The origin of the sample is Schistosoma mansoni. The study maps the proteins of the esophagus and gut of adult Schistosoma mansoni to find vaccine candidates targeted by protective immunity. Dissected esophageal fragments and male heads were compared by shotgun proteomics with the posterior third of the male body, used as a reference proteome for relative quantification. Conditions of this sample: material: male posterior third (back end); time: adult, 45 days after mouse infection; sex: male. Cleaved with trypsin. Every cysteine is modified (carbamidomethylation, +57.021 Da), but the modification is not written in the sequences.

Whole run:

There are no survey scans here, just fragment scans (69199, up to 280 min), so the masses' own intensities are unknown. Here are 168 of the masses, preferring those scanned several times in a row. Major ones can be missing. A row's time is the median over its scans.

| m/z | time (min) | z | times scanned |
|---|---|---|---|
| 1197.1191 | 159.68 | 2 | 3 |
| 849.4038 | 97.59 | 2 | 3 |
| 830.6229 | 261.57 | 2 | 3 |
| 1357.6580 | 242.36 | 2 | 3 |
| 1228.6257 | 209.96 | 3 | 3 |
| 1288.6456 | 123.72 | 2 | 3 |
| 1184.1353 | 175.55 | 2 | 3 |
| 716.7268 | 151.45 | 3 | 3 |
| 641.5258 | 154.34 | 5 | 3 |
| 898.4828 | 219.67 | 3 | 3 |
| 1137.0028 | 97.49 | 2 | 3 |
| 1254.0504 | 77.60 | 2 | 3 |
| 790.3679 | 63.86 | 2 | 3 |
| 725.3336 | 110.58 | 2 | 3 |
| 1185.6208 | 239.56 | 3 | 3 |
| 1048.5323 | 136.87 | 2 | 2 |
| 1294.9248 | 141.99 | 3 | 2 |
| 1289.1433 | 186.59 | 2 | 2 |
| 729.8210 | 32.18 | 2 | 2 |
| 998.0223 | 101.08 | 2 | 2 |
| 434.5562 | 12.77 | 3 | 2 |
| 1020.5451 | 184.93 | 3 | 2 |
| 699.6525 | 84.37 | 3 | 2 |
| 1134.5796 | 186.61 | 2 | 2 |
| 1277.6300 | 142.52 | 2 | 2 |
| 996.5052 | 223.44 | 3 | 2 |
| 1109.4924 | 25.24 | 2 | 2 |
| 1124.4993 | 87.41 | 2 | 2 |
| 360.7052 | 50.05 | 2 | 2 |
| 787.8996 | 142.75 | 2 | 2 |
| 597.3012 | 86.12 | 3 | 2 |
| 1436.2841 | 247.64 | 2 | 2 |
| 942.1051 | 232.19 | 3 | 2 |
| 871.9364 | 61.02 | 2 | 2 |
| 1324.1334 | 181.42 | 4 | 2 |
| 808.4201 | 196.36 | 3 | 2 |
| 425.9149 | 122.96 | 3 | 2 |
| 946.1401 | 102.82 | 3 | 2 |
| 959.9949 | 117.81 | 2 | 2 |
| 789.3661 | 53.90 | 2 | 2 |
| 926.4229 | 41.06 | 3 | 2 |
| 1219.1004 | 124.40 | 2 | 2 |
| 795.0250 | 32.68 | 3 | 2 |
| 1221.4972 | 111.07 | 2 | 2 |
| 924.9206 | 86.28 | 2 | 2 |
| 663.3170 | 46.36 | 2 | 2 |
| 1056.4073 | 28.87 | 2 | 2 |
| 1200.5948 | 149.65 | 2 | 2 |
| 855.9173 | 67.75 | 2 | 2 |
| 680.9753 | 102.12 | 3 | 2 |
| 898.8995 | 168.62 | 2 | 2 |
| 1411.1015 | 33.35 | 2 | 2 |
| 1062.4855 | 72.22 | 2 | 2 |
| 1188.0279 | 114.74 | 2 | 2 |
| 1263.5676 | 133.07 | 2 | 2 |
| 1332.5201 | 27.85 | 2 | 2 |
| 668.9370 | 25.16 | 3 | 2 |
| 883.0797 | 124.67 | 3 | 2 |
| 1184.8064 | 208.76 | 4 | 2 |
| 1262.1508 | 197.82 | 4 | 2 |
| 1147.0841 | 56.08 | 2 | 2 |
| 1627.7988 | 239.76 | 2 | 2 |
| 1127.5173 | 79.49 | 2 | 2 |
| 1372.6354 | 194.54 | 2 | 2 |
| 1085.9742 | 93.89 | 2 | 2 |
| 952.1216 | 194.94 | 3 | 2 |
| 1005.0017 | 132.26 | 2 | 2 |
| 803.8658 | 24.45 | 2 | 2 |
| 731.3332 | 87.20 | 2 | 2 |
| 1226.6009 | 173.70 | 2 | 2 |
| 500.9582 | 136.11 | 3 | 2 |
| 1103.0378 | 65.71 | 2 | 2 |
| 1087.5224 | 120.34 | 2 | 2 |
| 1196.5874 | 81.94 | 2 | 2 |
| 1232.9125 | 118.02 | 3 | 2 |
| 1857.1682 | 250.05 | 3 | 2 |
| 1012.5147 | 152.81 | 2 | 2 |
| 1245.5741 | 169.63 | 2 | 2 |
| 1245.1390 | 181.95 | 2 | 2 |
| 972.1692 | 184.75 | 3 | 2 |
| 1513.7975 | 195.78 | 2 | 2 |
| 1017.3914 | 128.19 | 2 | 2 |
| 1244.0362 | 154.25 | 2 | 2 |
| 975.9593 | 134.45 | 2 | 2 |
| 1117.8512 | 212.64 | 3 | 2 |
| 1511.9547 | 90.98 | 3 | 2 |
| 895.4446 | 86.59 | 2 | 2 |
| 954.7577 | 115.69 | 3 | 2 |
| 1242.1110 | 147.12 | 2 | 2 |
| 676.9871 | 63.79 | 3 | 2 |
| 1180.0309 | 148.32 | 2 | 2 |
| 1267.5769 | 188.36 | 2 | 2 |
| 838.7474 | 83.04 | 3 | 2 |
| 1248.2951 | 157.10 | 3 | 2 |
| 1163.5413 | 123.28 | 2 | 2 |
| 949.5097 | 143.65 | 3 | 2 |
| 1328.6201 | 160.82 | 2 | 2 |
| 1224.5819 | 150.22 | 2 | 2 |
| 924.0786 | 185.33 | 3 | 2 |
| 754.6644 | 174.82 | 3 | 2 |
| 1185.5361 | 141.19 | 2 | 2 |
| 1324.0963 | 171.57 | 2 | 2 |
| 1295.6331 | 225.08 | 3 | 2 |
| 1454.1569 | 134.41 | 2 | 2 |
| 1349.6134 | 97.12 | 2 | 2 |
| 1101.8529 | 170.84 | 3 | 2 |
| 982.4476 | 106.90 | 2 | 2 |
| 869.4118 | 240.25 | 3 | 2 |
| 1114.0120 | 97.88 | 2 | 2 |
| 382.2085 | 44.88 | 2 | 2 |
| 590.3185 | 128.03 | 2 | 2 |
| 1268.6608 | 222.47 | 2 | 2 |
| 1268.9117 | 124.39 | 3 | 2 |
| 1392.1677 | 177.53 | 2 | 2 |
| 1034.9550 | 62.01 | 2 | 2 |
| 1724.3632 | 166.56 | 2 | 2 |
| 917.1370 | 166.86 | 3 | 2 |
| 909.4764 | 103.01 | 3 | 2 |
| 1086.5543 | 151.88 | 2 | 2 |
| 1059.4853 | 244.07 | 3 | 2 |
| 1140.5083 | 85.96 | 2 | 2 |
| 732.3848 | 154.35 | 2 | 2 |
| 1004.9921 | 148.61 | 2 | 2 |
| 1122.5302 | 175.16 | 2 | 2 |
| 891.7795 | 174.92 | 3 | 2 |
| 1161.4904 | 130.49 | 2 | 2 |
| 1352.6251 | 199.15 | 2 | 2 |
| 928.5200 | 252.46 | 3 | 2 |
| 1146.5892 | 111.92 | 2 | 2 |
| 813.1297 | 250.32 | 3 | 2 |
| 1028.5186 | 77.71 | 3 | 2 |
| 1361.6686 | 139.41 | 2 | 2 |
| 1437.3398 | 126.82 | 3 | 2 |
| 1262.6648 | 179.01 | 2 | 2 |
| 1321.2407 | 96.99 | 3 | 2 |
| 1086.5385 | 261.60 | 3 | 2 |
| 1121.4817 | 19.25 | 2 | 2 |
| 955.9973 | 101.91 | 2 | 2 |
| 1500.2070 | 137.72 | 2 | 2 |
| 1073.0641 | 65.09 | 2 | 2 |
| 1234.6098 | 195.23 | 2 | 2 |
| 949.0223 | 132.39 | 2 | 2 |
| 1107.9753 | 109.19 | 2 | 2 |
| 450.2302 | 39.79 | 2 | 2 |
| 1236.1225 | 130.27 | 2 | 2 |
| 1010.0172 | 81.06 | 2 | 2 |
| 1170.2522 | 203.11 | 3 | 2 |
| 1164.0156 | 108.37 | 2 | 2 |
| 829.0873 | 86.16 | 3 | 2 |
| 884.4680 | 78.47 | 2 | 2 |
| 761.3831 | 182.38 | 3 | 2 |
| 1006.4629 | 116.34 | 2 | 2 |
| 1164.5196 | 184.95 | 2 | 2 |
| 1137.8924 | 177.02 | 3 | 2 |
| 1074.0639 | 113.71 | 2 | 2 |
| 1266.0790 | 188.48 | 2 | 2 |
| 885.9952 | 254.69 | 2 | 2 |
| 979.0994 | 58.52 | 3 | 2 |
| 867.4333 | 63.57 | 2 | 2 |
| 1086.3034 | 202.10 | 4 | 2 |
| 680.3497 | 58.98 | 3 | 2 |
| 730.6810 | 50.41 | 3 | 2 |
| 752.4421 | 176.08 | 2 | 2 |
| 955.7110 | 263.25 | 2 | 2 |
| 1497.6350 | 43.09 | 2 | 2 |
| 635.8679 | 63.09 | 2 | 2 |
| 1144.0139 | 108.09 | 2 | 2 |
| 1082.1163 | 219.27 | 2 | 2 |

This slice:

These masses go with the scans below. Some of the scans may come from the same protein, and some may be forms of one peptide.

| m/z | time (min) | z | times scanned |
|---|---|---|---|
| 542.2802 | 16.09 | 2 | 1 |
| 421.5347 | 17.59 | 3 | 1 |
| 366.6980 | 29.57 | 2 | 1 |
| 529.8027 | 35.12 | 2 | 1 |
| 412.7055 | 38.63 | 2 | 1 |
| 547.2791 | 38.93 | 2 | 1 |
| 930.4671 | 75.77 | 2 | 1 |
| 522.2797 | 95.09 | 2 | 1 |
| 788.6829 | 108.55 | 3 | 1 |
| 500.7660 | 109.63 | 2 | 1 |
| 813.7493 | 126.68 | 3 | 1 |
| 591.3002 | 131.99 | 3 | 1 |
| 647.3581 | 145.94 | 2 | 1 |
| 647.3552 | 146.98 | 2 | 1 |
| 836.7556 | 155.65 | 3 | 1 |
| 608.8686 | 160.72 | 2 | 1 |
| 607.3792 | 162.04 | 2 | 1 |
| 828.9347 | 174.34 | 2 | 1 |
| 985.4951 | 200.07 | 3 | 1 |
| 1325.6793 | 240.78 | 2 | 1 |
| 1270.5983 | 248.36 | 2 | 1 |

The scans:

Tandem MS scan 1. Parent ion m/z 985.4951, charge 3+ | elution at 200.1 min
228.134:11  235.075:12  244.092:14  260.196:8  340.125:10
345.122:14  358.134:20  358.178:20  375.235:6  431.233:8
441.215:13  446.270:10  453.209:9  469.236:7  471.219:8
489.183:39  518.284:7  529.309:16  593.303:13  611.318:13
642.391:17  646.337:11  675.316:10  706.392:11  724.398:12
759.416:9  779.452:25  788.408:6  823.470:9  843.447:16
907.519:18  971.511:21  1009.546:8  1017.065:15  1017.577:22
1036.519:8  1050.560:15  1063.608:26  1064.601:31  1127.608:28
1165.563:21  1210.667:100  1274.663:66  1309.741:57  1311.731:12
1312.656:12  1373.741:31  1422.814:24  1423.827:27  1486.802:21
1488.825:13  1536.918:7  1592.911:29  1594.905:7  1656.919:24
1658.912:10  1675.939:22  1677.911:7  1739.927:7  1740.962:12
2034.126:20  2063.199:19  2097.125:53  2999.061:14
Fragment ions: 260.20 y2, 518.28 y4, 646.34 y5, 759.42 y6, 1036.52 y8, 1165.56 y9, 1312.66 y10, 244.09 b2, 358.13 b3, 471.22 b4, 1009.55 b9, 340.13 b3-18, 453.21 b4-18
Best candidate: ENNIKPVVDYIDNQFENYLQEELK
Conf.: highly likely, 90%
Next best: none found
Source protein: Septin-10 (SEPT10, A0A3Q0KDV9)

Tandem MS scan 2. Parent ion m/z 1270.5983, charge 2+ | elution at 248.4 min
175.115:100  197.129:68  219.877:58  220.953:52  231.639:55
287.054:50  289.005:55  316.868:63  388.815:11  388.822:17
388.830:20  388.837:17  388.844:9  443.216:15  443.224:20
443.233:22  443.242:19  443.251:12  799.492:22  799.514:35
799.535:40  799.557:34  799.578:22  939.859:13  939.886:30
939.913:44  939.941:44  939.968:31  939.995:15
Fragment ions: -
Best candidate: unidentified

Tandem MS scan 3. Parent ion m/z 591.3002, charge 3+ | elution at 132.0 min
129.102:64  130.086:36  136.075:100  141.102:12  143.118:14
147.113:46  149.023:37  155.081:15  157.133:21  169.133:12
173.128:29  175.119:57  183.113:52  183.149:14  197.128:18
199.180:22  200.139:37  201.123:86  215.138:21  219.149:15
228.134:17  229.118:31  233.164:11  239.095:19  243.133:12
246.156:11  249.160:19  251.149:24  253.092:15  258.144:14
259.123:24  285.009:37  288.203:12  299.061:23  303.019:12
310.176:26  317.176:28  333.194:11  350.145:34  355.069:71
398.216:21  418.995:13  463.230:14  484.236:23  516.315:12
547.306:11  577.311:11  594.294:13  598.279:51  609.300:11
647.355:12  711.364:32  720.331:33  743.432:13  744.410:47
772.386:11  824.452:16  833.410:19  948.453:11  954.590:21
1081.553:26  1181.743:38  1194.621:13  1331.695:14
Fragment ions: 147.11 y1, 310.18 y2, 484.24 y4, 598.28 y5, 711.36 y6, 824.45 y7, 1081.55 y9, 1194.62 y10, 1331.70 y11, 772.39 y13^2, 229.12 b2, 948.45 b8, 129.10 y1-18, 130.09 y1-17, 201.12 a2, 350.15 int. PDH, 463.23 int. PDHL, 720.33 int. PDHLEQ, 136.08 imm Y
Best candidate: LDPDHLEQLINSSYK
Conf.: almost certain, 99%
Next best: none found
Source protein: Eukaryotic translation initiation factor 3 subunit 5 (M67 family) (A0A3Q0KI52)

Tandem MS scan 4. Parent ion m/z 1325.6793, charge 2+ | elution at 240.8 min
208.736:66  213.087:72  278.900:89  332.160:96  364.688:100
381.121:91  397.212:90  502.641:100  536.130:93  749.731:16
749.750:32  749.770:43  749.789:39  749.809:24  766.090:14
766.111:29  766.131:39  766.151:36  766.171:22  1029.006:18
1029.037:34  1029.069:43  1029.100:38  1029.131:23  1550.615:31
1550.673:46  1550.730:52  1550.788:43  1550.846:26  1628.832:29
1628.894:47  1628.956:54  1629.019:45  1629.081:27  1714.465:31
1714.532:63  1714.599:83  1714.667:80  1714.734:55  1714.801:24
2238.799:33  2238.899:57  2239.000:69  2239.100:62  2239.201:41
Fragment ions: -
Best candidate: unidentified

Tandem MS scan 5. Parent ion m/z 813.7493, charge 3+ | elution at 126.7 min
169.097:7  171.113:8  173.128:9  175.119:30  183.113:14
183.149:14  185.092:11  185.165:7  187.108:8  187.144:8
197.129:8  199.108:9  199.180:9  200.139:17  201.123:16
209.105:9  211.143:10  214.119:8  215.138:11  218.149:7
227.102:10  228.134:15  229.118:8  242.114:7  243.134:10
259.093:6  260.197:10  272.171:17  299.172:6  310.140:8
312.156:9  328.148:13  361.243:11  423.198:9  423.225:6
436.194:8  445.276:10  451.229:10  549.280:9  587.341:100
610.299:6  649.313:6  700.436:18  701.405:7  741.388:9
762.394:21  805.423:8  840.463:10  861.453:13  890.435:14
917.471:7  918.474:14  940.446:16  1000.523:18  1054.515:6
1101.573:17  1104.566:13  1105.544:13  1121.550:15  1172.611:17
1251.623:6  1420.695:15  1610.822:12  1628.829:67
Fragment ions: 260.20 y2, 361.24 y3, 587.34 y5, 700.44 y6, 1000.52 y9, 1101.57 y10, 1172.61 y11, 214.12 b2, 649.31 b6, 762.39 b7, 861.45 b8, 918.47 b9, 1104.57 b10, 451.23 b9-17^2, 310.14 int. PET-18, 328.15 int. PET, 436.19 int. NPSH, 549.28 int. PSHNI
Best candidate: VNPSHNIVGWYATGNEIPETLK
Conf.: almost certain, 99%
Next best: none found
Source protein: Eukaryotic translation initiation factor 3 subunit 5 (M67 family) (A0A3Q0KI52)

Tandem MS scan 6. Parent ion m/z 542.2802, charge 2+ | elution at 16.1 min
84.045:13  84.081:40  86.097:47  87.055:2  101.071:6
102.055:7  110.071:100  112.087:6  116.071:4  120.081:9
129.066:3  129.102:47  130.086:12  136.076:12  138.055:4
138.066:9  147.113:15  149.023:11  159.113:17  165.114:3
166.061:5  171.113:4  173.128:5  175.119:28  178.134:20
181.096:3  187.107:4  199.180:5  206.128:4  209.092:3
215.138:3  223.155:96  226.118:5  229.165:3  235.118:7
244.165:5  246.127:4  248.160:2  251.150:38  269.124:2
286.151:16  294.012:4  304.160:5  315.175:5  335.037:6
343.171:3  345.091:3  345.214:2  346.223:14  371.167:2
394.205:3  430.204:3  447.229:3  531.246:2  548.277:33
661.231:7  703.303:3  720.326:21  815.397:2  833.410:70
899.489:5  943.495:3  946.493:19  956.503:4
Fragment ions: 175.12 y1, 447.23 y4, 548.28 y5, 720.33 y7, 833.41 y8, 946.49 y9, 251.15 b2, 286.15 y2-17, 343.17 y3-17, 430.20 y4-17, 531.25 y5-17, 703.30 y7-17, 815.40 y8-18, 346.22 b3-18, 223.16 a2, 171.11 int. IG, 84.05 imm Q-17, 86.10 imm L/I, 101.07 imm Q, 110.07 imm H, 112.09 imm R-17
Best candidate: HIIGDTSGQR
Conf.: almost certain, 99%
Next best: none found
Source protein: Mitochondrial 2-oxoglutarate/malate carrier protein (G4V6B1)

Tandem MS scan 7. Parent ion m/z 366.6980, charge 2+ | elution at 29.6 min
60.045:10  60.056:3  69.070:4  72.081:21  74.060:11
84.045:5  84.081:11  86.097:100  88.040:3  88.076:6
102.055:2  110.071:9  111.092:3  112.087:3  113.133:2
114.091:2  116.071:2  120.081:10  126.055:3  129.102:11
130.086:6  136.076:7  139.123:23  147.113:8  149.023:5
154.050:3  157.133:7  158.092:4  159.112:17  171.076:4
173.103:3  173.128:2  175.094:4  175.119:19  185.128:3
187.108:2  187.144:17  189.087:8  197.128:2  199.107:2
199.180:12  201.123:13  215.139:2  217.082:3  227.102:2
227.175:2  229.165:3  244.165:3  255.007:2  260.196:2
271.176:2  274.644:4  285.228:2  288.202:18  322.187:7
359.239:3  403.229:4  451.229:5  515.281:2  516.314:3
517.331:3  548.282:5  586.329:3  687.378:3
Fragment ions: 147.11 y1, 244.17 y2, 189.09 b2, 129.10 y1-18, 130.09 y1-17, 171.08 b2-18, 60.05 a1, 72.08 imm V, 74.06 imm T, 84.08 imm K-17
Best candidate: STSNVPK
Conf.: highly likely, 85%
Next best: none found
Source protein: Putative kinectin (Kinesin receptor) (CG-1 antigen) (A0A3Q0KMG6)

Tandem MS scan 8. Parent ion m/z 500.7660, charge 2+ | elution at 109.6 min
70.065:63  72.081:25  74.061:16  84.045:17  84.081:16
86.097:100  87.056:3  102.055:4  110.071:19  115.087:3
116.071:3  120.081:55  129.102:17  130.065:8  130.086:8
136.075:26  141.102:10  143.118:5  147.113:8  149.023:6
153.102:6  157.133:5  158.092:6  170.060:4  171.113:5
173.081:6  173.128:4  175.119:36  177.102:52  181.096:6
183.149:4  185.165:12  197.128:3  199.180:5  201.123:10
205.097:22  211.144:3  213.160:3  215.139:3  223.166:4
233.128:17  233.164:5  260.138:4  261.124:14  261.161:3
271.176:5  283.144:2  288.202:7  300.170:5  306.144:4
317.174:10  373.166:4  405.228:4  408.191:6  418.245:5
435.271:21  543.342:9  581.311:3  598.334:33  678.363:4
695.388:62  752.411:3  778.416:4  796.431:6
Fragment ions: 175.12 y1, 288.20 y2, 435.27 y3, 598.33 y4, 695.39 y5, 796.43 y6, 205.10 b2, 306.14 b3, 158.09 y1-17, 271.18 y2-17, 418.25 y3-17, 581.31 y4-17, 678.36 y5-17, 778.42 y6-18, 177.10 a2, 233.13 int. PY-28, 233.16 int. FL-28, 261.12 int. PY, 261.16 int. FL, 408.19 int. PYF, 70.07 imm P, 74.06 imm T, 86.10 imm L/I, 120.08 imm F, 136.08 imm Y
Best candidate: GFTPYFLR
Conf.: almost certain, 99%
Next best: none found
Source protein: Mitochondrial 2-oxoglutarate/malate carrier protein (G4V6B1)

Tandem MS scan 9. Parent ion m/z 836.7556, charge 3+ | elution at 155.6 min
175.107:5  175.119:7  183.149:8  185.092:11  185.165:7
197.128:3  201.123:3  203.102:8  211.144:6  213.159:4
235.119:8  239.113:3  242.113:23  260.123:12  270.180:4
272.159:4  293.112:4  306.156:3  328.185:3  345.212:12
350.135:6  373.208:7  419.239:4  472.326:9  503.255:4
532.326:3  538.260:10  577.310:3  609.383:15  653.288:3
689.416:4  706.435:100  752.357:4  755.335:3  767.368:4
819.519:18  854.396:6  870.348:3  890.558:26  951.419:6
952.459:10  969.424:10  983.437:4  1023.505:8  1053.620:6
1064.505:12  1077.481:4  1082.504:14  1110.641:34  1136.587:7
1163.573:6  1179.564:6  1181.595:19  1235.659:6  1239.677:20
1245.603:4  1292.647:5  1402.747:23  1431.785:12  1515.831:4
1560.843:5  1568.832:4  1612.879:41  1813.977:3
Fragment ions: 175.12 y1, 538.26 y4, 653.29 y5, 752.36 y6, 952.46 y8, 1023.51 y9, 1136.59 y10, 1235.66 y11, 1431.79 y13, 1568.83 y14, 1077.48 b10, 503.26 y9-18^2
Best candidate: (ac)-MESGSAVHVHPVVLASIVDAYER
Conf.: highly likely, 90%
Next best: none found
Source protein: Eukaryotic translation initiation factor 3 subunit 5 (M67 family) (A0A3Q0KI52)

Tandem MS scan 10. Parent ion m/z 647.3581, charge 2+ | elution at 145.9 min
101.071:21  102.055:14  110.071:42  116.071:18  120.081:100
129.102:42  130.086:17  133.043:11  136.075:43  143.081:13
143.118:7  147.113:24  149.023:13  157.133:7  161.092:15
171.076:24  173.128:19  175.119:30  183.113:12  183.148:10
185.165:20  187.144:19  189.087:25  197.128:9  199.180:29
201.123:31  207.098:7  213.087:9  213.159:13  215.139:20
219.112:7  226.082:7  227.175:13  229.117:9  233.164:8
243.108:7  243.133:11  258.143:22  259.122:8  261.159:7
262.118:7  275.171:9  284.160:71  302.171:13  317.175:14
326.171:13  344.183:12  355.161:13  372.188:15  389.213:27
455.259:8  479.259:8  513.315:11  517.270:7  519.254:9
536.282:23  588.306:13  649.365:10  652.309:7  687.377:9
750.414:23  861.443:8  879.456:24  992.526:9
Fragment ions: 147.11 y1, 275.17 y2, 389.21 y3, 536.28 y4, 649.37 y5, 750.41 y6, 879.46 y7, 189.09 b2, 302.17 b3, 129.10 y1-18, 130.09 y1-17, 258.14 y2-17, 372.19 y3-17, 519.25 y4-17, 861.44 y7-18, 171.08 b2-18, 284.16 b3-18, 161.09 a2, 187.14 int. TL-28, 197.13 int. TL-18, 199.18 int. LL-28, 215.14 int. TL, 227.18 int. LL, 233.16 int. LF-28, 243.11 int. NQ, 243.13 int. LE, 261.16 int. LF, 262.12 int. FN, 326.17 int. LET-18, 344.18 int. LET, 101.07 imm Q, 102.06 imm E, 120.08 imm F
Best candidate: STLLETLFNQK
Conf.: almost certain, 99%
Next best: none found
Source protein: Septin-10 (SEPT10, A0A3Q0KDV9)

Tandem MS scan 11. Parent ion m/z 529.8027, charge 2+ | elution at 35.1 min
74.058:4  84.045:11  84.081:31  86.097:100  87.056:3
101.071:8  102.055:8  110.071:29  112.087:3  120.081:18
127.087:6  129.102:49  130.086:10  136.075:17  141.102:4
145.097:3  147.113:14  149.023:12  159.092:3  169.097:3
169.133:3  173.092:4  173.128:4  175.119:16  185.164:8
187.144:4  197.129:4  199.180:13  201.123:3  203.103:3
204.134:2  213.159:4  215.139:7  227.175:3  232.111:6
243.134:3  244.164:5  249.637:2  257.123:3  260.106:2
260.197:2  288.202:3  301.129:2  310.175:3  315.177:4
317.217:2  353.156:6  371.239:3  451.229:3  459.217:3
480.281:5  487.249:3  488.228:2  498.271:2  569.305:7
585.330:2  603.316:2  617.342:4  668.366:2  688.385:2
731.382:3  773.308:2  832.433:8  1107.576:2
Fragment ions: 147.11 y1, 260.20 y2, 317.22 y3, 480.28 y4, 617.34 y5, 731.38 y6, 832.43 y7, 227.18 b2, 129.10 y1-18, 130.09 y1-17, 199.18 a2, 187.14 int. LT-28, 197.13 int. LT-18, 215.14 int. LT, 301.13 int. HY, 353.16 int. TNH, 84.08 imm K-17, 86.10 imm L/I, 87.06 imm N, 110.07 imm H, 136.08 imm Y
Best candidate: ILTNHYGLK
Conf.: almost certain, 99%
Next best: none found
Source protein: UBA domain-containing protein (A0A5K4FD85)

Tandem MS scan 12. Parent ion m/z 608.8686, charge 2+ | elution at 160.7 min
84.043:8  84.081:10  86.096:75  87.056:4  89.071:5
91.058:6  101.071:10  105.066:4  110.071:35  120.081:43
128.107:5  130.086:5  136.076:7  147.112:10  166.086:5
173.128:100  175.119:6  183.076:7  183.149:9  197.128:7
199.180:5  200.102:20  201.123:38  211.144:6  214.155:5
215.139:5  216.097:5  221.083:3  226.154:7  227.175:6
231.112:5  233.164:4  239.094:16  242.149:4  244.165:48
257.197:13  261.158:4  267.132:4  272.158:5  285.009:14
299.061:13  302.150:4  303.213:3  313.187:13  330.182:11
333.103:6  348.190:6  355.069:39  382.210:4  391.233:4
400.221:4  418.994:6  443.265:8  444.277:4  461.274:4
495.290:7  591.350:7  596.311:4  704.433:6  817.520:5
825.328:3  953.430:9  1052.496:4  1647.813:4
Fragment ions: 147.11 y1, 244.17 y2, 444.28 y4, 591.35 y5, 704.43 y6, 817.52 y7, 201.12 b2, 272.16 b3, 400.22 b4, 130.09 y1-17, 226.15 y2-18, 382.21 b4-18, 495.29 b5-18, 173.13 a2, 183.15 int. IP-28, 199.18 int. LI-28, 200.10 int. AQ, 211.14 int. IP, 214.16 int. QL-28, 227.18 int. LI, 233.16 int. IF-28, 242.15 int. QL, 261.16 int. IF, 313.19 int. IAQ, 330.18 int. IFS-18, 348.19 int. IFS, 461.27 int. LIFS, 84.04 imm Q-17, 84.08 imm K-17, 86.10 imm L/I, 101.07 imm Q, 120.08 imm F
Best candidate: SIAQLIFSIPK
Conf.: almost certain, 99%
Next best: none found
Source protein: Eukaryotic translation initiation factor 3 subunit 5 (M67 family) (A0A3Q0KI52)

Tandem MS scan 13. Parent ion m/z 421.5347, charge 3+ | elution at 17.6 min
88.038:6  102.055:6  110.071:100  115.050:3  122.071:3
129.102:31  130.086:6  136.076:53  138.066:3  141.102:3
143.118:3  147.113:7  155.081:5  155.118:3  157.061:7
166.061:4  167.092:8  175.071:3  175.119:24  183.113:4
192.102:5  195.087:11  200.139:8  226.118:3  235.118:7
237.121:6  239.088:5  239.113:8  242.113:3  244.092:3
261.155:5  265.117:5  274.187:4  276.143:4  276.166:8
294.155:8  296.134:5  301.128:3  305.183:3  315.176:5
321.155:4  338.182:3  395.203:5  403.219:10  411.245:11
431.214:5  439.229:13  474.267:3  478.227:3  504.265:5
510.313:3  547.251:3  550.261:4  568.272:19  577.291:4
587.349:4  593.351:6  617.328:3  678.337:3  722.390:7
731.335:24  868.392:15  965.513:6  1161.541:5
Fragment ions: 175.12 y1, 338.18 y2, 439.23 y3, 568.27 y4, 731.34 y5, 868.39 y6, 1161.54 y9, 239.11 b2, 296.13 b3, 395.20 b4, 321.16 y2-17, 550.26 y4-18, 167.09 int. HG-28, 195.09 int. HG, 237.12 int. TY-28, 265.12 int. TY, 294.16 int. HGV, 301.13 int. HY, 431.21 int. HGVH, 102.06 imm E, 110.07 imm H, 136.08 imm Y
Best candidate: THGVHYETYR
Conf.: almost certain, 99%
Next best: none found
Source protein: Septin-10 (SEPT10, A0A3Q0KDV9)

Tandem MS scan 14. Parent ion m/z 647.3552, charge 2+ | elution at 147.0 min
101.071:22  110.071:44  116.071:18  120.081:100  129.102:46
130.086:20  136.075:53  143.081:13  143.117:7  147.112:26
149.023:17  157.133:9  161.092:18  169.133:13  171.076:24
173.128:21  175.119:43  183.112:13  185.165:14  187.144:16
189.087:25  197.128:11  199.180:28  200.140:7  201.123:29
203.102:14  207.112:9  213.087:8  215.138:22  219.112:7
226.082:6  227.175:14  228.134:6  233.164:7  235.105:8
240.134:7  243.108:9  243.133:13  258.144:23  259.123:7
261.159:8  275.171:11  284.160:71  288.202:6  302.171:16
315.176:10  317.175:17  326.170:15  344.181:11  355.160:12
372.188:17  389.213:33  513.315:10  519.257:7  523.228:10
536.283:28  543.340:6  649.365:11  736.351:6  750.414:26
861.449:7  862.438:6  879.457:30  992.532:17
The same precursor as scan 10. Recurring here: scan 10's b3, y1, y2, y3, y4, y5, y6 and y7.
Fragment ions: 147.11 y1, 275.17 y2, 389.21 y3, 536.28 y4, 649.37 y5, 750.41 y6, 879.46 y7, 992.53 y8, 189.09 b2, 302.17 b3, 129.10 y1-18, 130.09 y1-17, 258.14 y2-17, 372.19 y3-17, 519.26 y4-17, 861.45 y7-18, 171.08 b2-18, 284.16 b3-18, 161.09 a2, 187.14 int. TL-28, 197.13 int. TL-18, 199.18 int. LL-28, 215.14 int. TL, 227.18 int. LL, 233.16 int. LF-28, 243.11 int. NQ, 243.13 int. LE, 261.16 int. LF, 326.17 int. LET-18, 344.18 int. LET, 101.07 imm Q, 120.08 imm F
Best candidate: STLLETLFNQK
Conf.: almost certain, 99%
Next best: none found
Source protein: Septin-10 (SEPT10, A0A3Q0KDV9)

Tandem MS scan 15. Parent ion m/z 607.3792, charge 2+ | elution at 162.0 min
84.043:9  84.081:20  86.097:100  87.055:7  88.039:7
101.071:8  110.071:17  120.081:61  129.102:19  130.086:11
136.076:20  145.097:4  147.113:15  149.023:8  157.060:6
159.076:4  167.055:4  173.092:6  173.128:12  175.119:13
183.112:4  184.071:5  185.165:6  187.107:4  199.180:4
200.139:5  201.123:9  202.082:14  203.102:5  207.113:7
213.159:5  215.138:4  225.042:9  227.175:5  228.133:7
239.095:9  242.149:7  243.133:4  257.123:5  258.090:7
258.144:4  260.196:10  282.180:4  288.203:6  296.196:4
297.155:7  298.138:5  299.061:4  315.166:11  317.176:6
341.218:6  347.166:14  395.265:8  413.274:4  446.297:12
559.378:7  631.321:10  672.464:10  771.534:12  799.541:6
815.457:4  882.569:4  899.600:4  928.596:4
Fragment ions: 147.11 y1, 260.20 y2, 446.30 y4, 559.38 y5, 672.46 y6, 771.53 y7, 899.60 y8, 202.08 b2, 315.17 b3, 129.10 y1-18, 130.09 y1-17, 882.57 y8-17, 184.07 b2-18, 297.16 b3-18, 298.14 b3-17, 87.06 a1, 341.22 int. LQV, 413.27 int. VLLS, 84.08 imm K-17, 86.10 imm L/I, 101.07 imm Q
Best candidate: NSLQVLLSVIK
Conf.: almost certain, 99%
Next best: none found
Source protein: Mitochondrial 2-oxoglutarate/malate carrier protein (G4V6B1)

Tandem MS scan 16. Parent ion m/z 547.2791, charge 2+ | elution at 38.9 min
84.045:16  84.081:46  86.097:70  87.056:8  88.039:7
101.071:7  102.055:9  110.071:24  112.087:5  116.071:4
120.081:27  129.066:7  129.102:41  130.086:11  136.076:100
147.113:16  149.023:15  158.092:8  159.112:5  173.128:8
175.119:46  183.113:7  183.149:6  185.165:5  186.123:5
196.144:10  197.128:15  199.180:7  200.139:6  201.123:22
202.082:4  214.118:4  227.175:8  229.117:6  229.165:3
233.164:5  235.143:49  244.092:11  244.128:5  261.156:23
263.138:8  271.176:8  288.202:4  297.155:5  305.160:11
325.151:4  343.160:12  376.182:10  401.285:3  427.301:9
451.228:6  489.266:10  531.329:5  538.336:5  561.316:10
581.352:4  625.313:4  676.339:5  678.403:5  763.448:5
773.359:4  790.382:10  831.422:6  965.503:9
Fragment ions: 147.11 y1, 261.16 y2, 376.18 y3, 489.27 y4, 831.42 y7, 263.14 b2, 129.10 y1-18, 130.09 y1-17, 244.13 y2-17, 235.14 a2, 325.15 int. VEN-18, 343.16 int. VEN, 84.05 imm E-18, 84.08 imm K-17, 86.10 imm L/I, 87.06 imm N, 88.04 imm D, 102.06 imm E, 136.08 imm Y
Best candidate: YVENVIDNK
Conf.: almost certain, 99%
Next best: none found
Source protein: Eukaryotic translation initiation factor 3 subunit 5 (M67 family) (A0A3Q0KI52)

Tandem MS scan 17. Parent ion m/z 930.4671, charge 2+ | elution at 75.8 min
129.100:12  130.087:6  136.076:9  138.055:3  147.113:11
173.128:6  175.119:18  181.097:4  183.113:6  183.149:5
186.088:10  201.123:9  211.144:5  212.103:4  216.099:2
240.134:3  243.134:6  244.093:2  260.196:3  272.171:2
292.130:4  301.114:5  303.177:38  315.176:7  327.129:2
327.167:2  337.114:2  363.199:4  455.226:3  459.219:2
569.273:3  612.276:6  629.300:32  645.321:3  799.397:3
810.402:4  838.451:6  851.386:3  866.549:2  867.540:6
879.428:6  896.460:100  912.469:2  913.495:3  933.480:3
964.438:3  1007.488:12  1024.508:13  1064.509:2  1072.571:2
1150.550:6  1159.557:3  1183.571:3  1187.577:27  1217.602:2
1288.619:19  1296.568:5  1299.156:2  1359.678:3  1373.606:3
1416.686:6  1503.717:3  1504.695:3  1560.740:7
Fragment ions: 175.12 y1, 303.18 y2, 629.30 y5, 896.46 y8, 1024.51 y9, 1187.58 y10, 1288.62 y11, 1416.69 y13, 1503.72 y14, 1560.74 y15, 201.12 b2, 612.28 y5-17, 879.43 y8-17, 1007.49 y9-17, 183.11 b2-18, 173.13 a2, 183.15 int. LP-28, 211.14 int. LP, 212.10 int. PN, 216.10 int. SGA, 244.09 int. DQ, 292.13 int. YQ, 327.13 int. PND, 136.08 imm Y
Best candidate: VTVGSGATYQPGLPNDQR
Conf.: almost certain, 99%
Next best: none found
Source protein: Septin-7.1 (S5YE26)

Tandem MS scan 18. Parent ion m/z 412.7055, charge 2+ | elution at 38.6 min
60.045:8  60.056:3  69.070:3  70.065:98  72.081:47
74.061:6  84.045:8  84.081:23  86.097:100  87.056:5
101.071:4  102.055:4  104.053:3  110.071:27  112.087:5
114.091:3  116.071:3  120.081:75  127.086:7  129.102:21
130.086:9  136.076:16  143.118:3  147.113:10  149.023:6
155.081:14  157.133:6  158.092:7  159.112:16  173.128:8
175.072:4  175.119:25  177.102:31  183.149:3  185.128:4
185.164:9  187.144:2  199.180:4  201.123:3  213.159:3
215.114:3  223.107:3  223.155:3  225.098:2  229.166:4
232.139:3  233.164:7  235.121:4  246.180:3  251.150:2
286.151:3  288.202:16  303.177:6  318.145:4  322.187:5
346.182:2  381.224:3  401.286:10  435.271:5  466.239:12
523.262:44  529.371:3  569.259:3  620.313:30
Fragment ions: 175.12 y1, 232.14 y2, 303.18 y3, 466.24 y4, 523.26 y5, 620.31 y6, 158.09 y1-17, 215.11 y2-17, 286.15 y3-17, 177.10 a2, 127.09 int. PG-28, 155.08 int. PG, 318.15 int. PGY, 70.07 imm P, 112.09 imm R-17, 120.08 imm F, 136.08 imm Y
Best candidate: GFPGYAGR
Conf.: almost certain, 99%
Next best: none found
Source protein: Cellulase domain-containing protein (A0A5K4F482)

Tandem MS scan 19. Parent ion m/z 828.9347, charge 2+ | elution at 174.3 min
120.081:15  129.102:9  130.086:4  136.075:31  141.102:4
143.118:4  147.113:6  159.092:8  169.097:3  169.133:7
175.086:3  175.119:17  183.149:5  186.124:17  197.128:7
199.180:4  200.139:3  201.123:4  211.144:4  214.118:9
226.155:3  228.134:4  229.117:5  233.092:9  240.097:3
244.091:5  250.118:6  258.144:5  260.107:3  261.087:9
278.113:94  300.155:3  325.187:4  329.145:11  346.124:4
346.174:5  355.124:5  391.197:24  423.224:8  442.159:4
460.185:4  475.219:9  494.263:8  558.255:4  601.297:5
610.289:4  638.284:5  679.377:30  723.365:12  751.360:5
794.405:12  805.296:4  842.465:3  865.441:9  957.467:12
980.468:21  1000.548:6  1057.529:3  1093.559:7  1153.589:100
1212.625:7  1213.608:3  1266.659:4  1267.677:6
Fragment ions: 175.12 y1, 679.38 y5, 794.41 y6, 957.47 y7, 1153.59 y9, 278.11 b2, 391.20 b3, 261.09 b2-17, 250.12 a2, 169.13 int. PV-28, 183.15 int. LP-28, 197.13 int. PV, 200.14 int. NL-28, 201.12 int. VE-28, 211.14 int. LP, 228.13 int. NL, 229.12 int. VE, 442.16 int. YDY, 475.22 int. PVYD, 638.28 int. PVYDY, 751.36 int. PVYDYL, 136.08 imm Y
Best candidate: YNLLPVYDYLVER
Conf.: almost certain, 99%
Next best: none found
Source protein: Cellulase domain-containing protein (A0A5K4F482)

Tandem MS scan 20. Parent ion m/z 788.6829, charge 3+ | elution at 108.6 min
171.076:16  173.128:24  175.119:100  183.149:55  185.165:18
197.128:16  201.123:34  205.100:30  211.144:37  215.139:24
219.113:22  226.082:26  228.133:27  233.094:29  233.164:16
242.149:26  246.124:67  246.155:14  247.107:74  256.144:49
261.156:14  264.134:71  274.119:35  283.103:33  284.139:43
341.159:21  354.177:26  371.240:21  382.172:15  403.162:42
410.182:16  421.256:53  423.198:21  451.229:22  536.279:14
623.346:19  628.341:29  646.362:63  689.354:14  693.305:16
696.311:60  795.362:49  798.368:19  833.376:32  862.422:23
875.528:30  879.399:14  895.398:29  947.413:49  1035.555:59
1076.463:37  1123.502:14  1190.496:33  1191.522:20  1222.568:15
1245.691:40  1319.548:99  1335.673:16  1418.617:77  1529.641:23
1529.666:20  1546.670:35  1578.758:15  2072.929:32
Fragment ions: 175.12 y1, 421.26 y3, 536.28 y4, 696.31 y5, 833.38 y6, 947.41 y7, 1076.46 y8, 1190.50 y9, 1319.55 y10, 1418.62 y11, 1546.67 y12, 895.40 y15^2, 2072.93 y17, 1529.64 y12-17, 274.12 b2-18, 264.13 a2, 341.16 int. PWG
Best candidate: QYPWGSVQVENENHCDFVR
Conf.: almost certain, 99%
Next best: none found
Source protein: Septin-10 (SEPT10, A0A3Q0KDV9)

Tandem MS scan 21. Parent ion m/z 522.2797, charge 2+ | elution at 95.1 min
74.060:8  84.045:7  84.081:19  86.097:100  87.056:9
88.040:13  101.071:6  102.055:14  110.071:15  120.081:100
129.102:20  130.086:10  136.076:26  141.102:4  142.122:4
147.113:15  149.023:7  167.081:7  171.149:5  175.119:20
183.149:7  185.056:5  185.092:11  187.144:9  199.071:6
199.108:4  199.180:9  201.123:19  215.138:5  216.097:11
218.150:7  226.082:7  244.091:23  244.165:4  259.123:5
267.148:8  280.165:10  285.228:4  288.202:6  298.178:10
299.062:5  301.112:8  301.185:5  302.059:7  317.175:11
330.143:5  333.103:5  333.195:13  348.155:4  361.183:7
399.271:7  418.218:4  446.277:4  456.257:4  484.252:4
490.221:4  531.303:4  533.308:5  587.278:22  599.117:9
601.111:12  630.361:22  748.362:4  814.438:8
Fragment ions: 147.11 y1, 333.20 y2, 446.28 y3, 533.31 y4, 630.36 y5, 244.09 b2, 301.11 b3, 129.10 y1-18, 130.09 y1-17, 456.26 y8-18^2, 226.08 b2-18, 87.06 a1, 216.10 a2, 280.17 int. IPS-18, 298.18 int. IPS, 484.25 int. PSLW, 84.05 imm E-18, 84.08 imm K-17, 86.10 imm L/I, 102.06 imm E
Best candidate: NEGIPSLWK
Conf.: almost certain, 99%
Next best: none found
Source protein: Mitochondrial 2-oxoglutarate/malate carrier protein (G4V6B1)

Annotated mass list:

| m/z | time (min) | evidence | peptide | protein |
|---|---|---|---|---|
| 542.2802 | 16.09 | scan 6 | HIIGDTSGQR | Mitochondrial 2-oxoglutarate/malate carrier protein (G4V6B1) |
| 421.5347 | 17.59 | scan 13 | THGVHYETYR | SEPT10 |
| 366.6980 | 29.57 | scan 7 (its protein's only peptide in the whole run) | STSNVPK | Putative kinectin (Kinesin receptor) (CG-1 antigen) (A0A3Q0KMG6) (rests on one peptide) |
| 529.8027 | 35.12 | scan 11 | ILTNHYGLK | UBA domain-containing protein (A0A5K4FD85) |
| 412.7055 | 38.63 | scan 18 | GFPGYAGR | Cellulase domain-containing protein (A0A5K4F482) |
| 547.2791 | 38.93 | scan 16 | YVENVIDNK | Eukaryotic translation initiation factor 3 subunit 5 (M67 family) (A0A3Q0KI52) |
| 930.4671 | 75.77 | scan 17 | VTVGSGATYQPGLPNDQR | Septin-7.1 (S5YE26) |
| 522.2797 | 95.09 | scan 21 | NEGIPSLWK | Mitochondrial 2-oxoglutarate/malate carrier protein (G4V6B1) |
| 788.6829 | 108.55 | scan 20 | QYPWGSVQVENENHCDFVR | SEPT10 |
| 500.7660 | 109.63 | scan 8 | GFTPYFLR | Mitochondrial 2-oxoglutarate/malate carrier protein (G4V6B1) |
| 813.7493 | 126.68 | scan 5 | VNPSHNIVGWYATGNEIPETLK | Eukaryotic translation initiation factor 3 subunit 5 (M67 family) (A0A3Q0KI52) |
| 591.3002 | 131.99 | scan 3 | LDPDHLEQLINSSYK | Eukaryotic translation initiation factor 3 subunit 5 (M67 family) (A0A3Q0KI52) |
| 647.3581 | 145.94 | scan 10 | STLLETLFNQK | SEPT10 |
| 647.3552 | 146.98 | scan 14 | STLLETLFNQK | SEPT10 |
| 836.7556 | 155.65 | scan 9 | (ac)-MESGSAVHVHPVVLASIVDAYER | Eukaryotic translation initiation factor 3 subunit 5 (M67 family) (A0A3Q0KI52) |
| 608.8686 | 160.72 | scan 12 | SIAQLIFSIPK | Eukaryotic translation initiation factor 3 subunit 5 (M67 family) (A0A3Q0KI52) |
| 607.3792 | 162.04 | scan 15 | NSLQVLLSVIK | Mitochondrial 2-oxoglutarate/malate carrier protein (G4V6B1) |
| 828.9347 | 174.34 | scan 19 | YNLLPVYDYLVER | Cellulase domain-containing protein (A0A5K4F482) |
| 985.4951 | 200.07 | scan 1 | ENNIKPVVDYIDNQFENYLQEELK | SEPT10 |
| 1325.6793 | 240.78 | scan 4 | unlabelled | - |
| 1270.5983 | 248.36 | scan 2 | unlabelled | - |

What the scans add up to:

- Scans 1, 10, 13, 14 and 20: 4 peptides of Septin-10 (SEPT10, A0A3Q0KDV9). These scans cover residues 55-65, 111-134, 254-272 and 289-298 of its 412 residues.
- Scans 3, 5, 9, 12 and 16: 5 peptides of Eukaryotic translation initiation factor 3 subunit 5 (M67 family) (A0A3Q0KI52). These scans cover residues 1-23, 78-99, 207-215 and 225-250 of its 273 residues.
- Scans 6, 8, 15 and 21: 4 peptides of Mitochondrial 2-oxoglutarate/malate carrier protein (G4V6B1). These scans cover residues 54-64, 263-279 and 301-310 of its 314 residues.
- Scans 18 and 19: 2 peptides of Cellulase domain-containing protein (A0A5K4F482). These scans cover residues 194-214 of its 389 residues.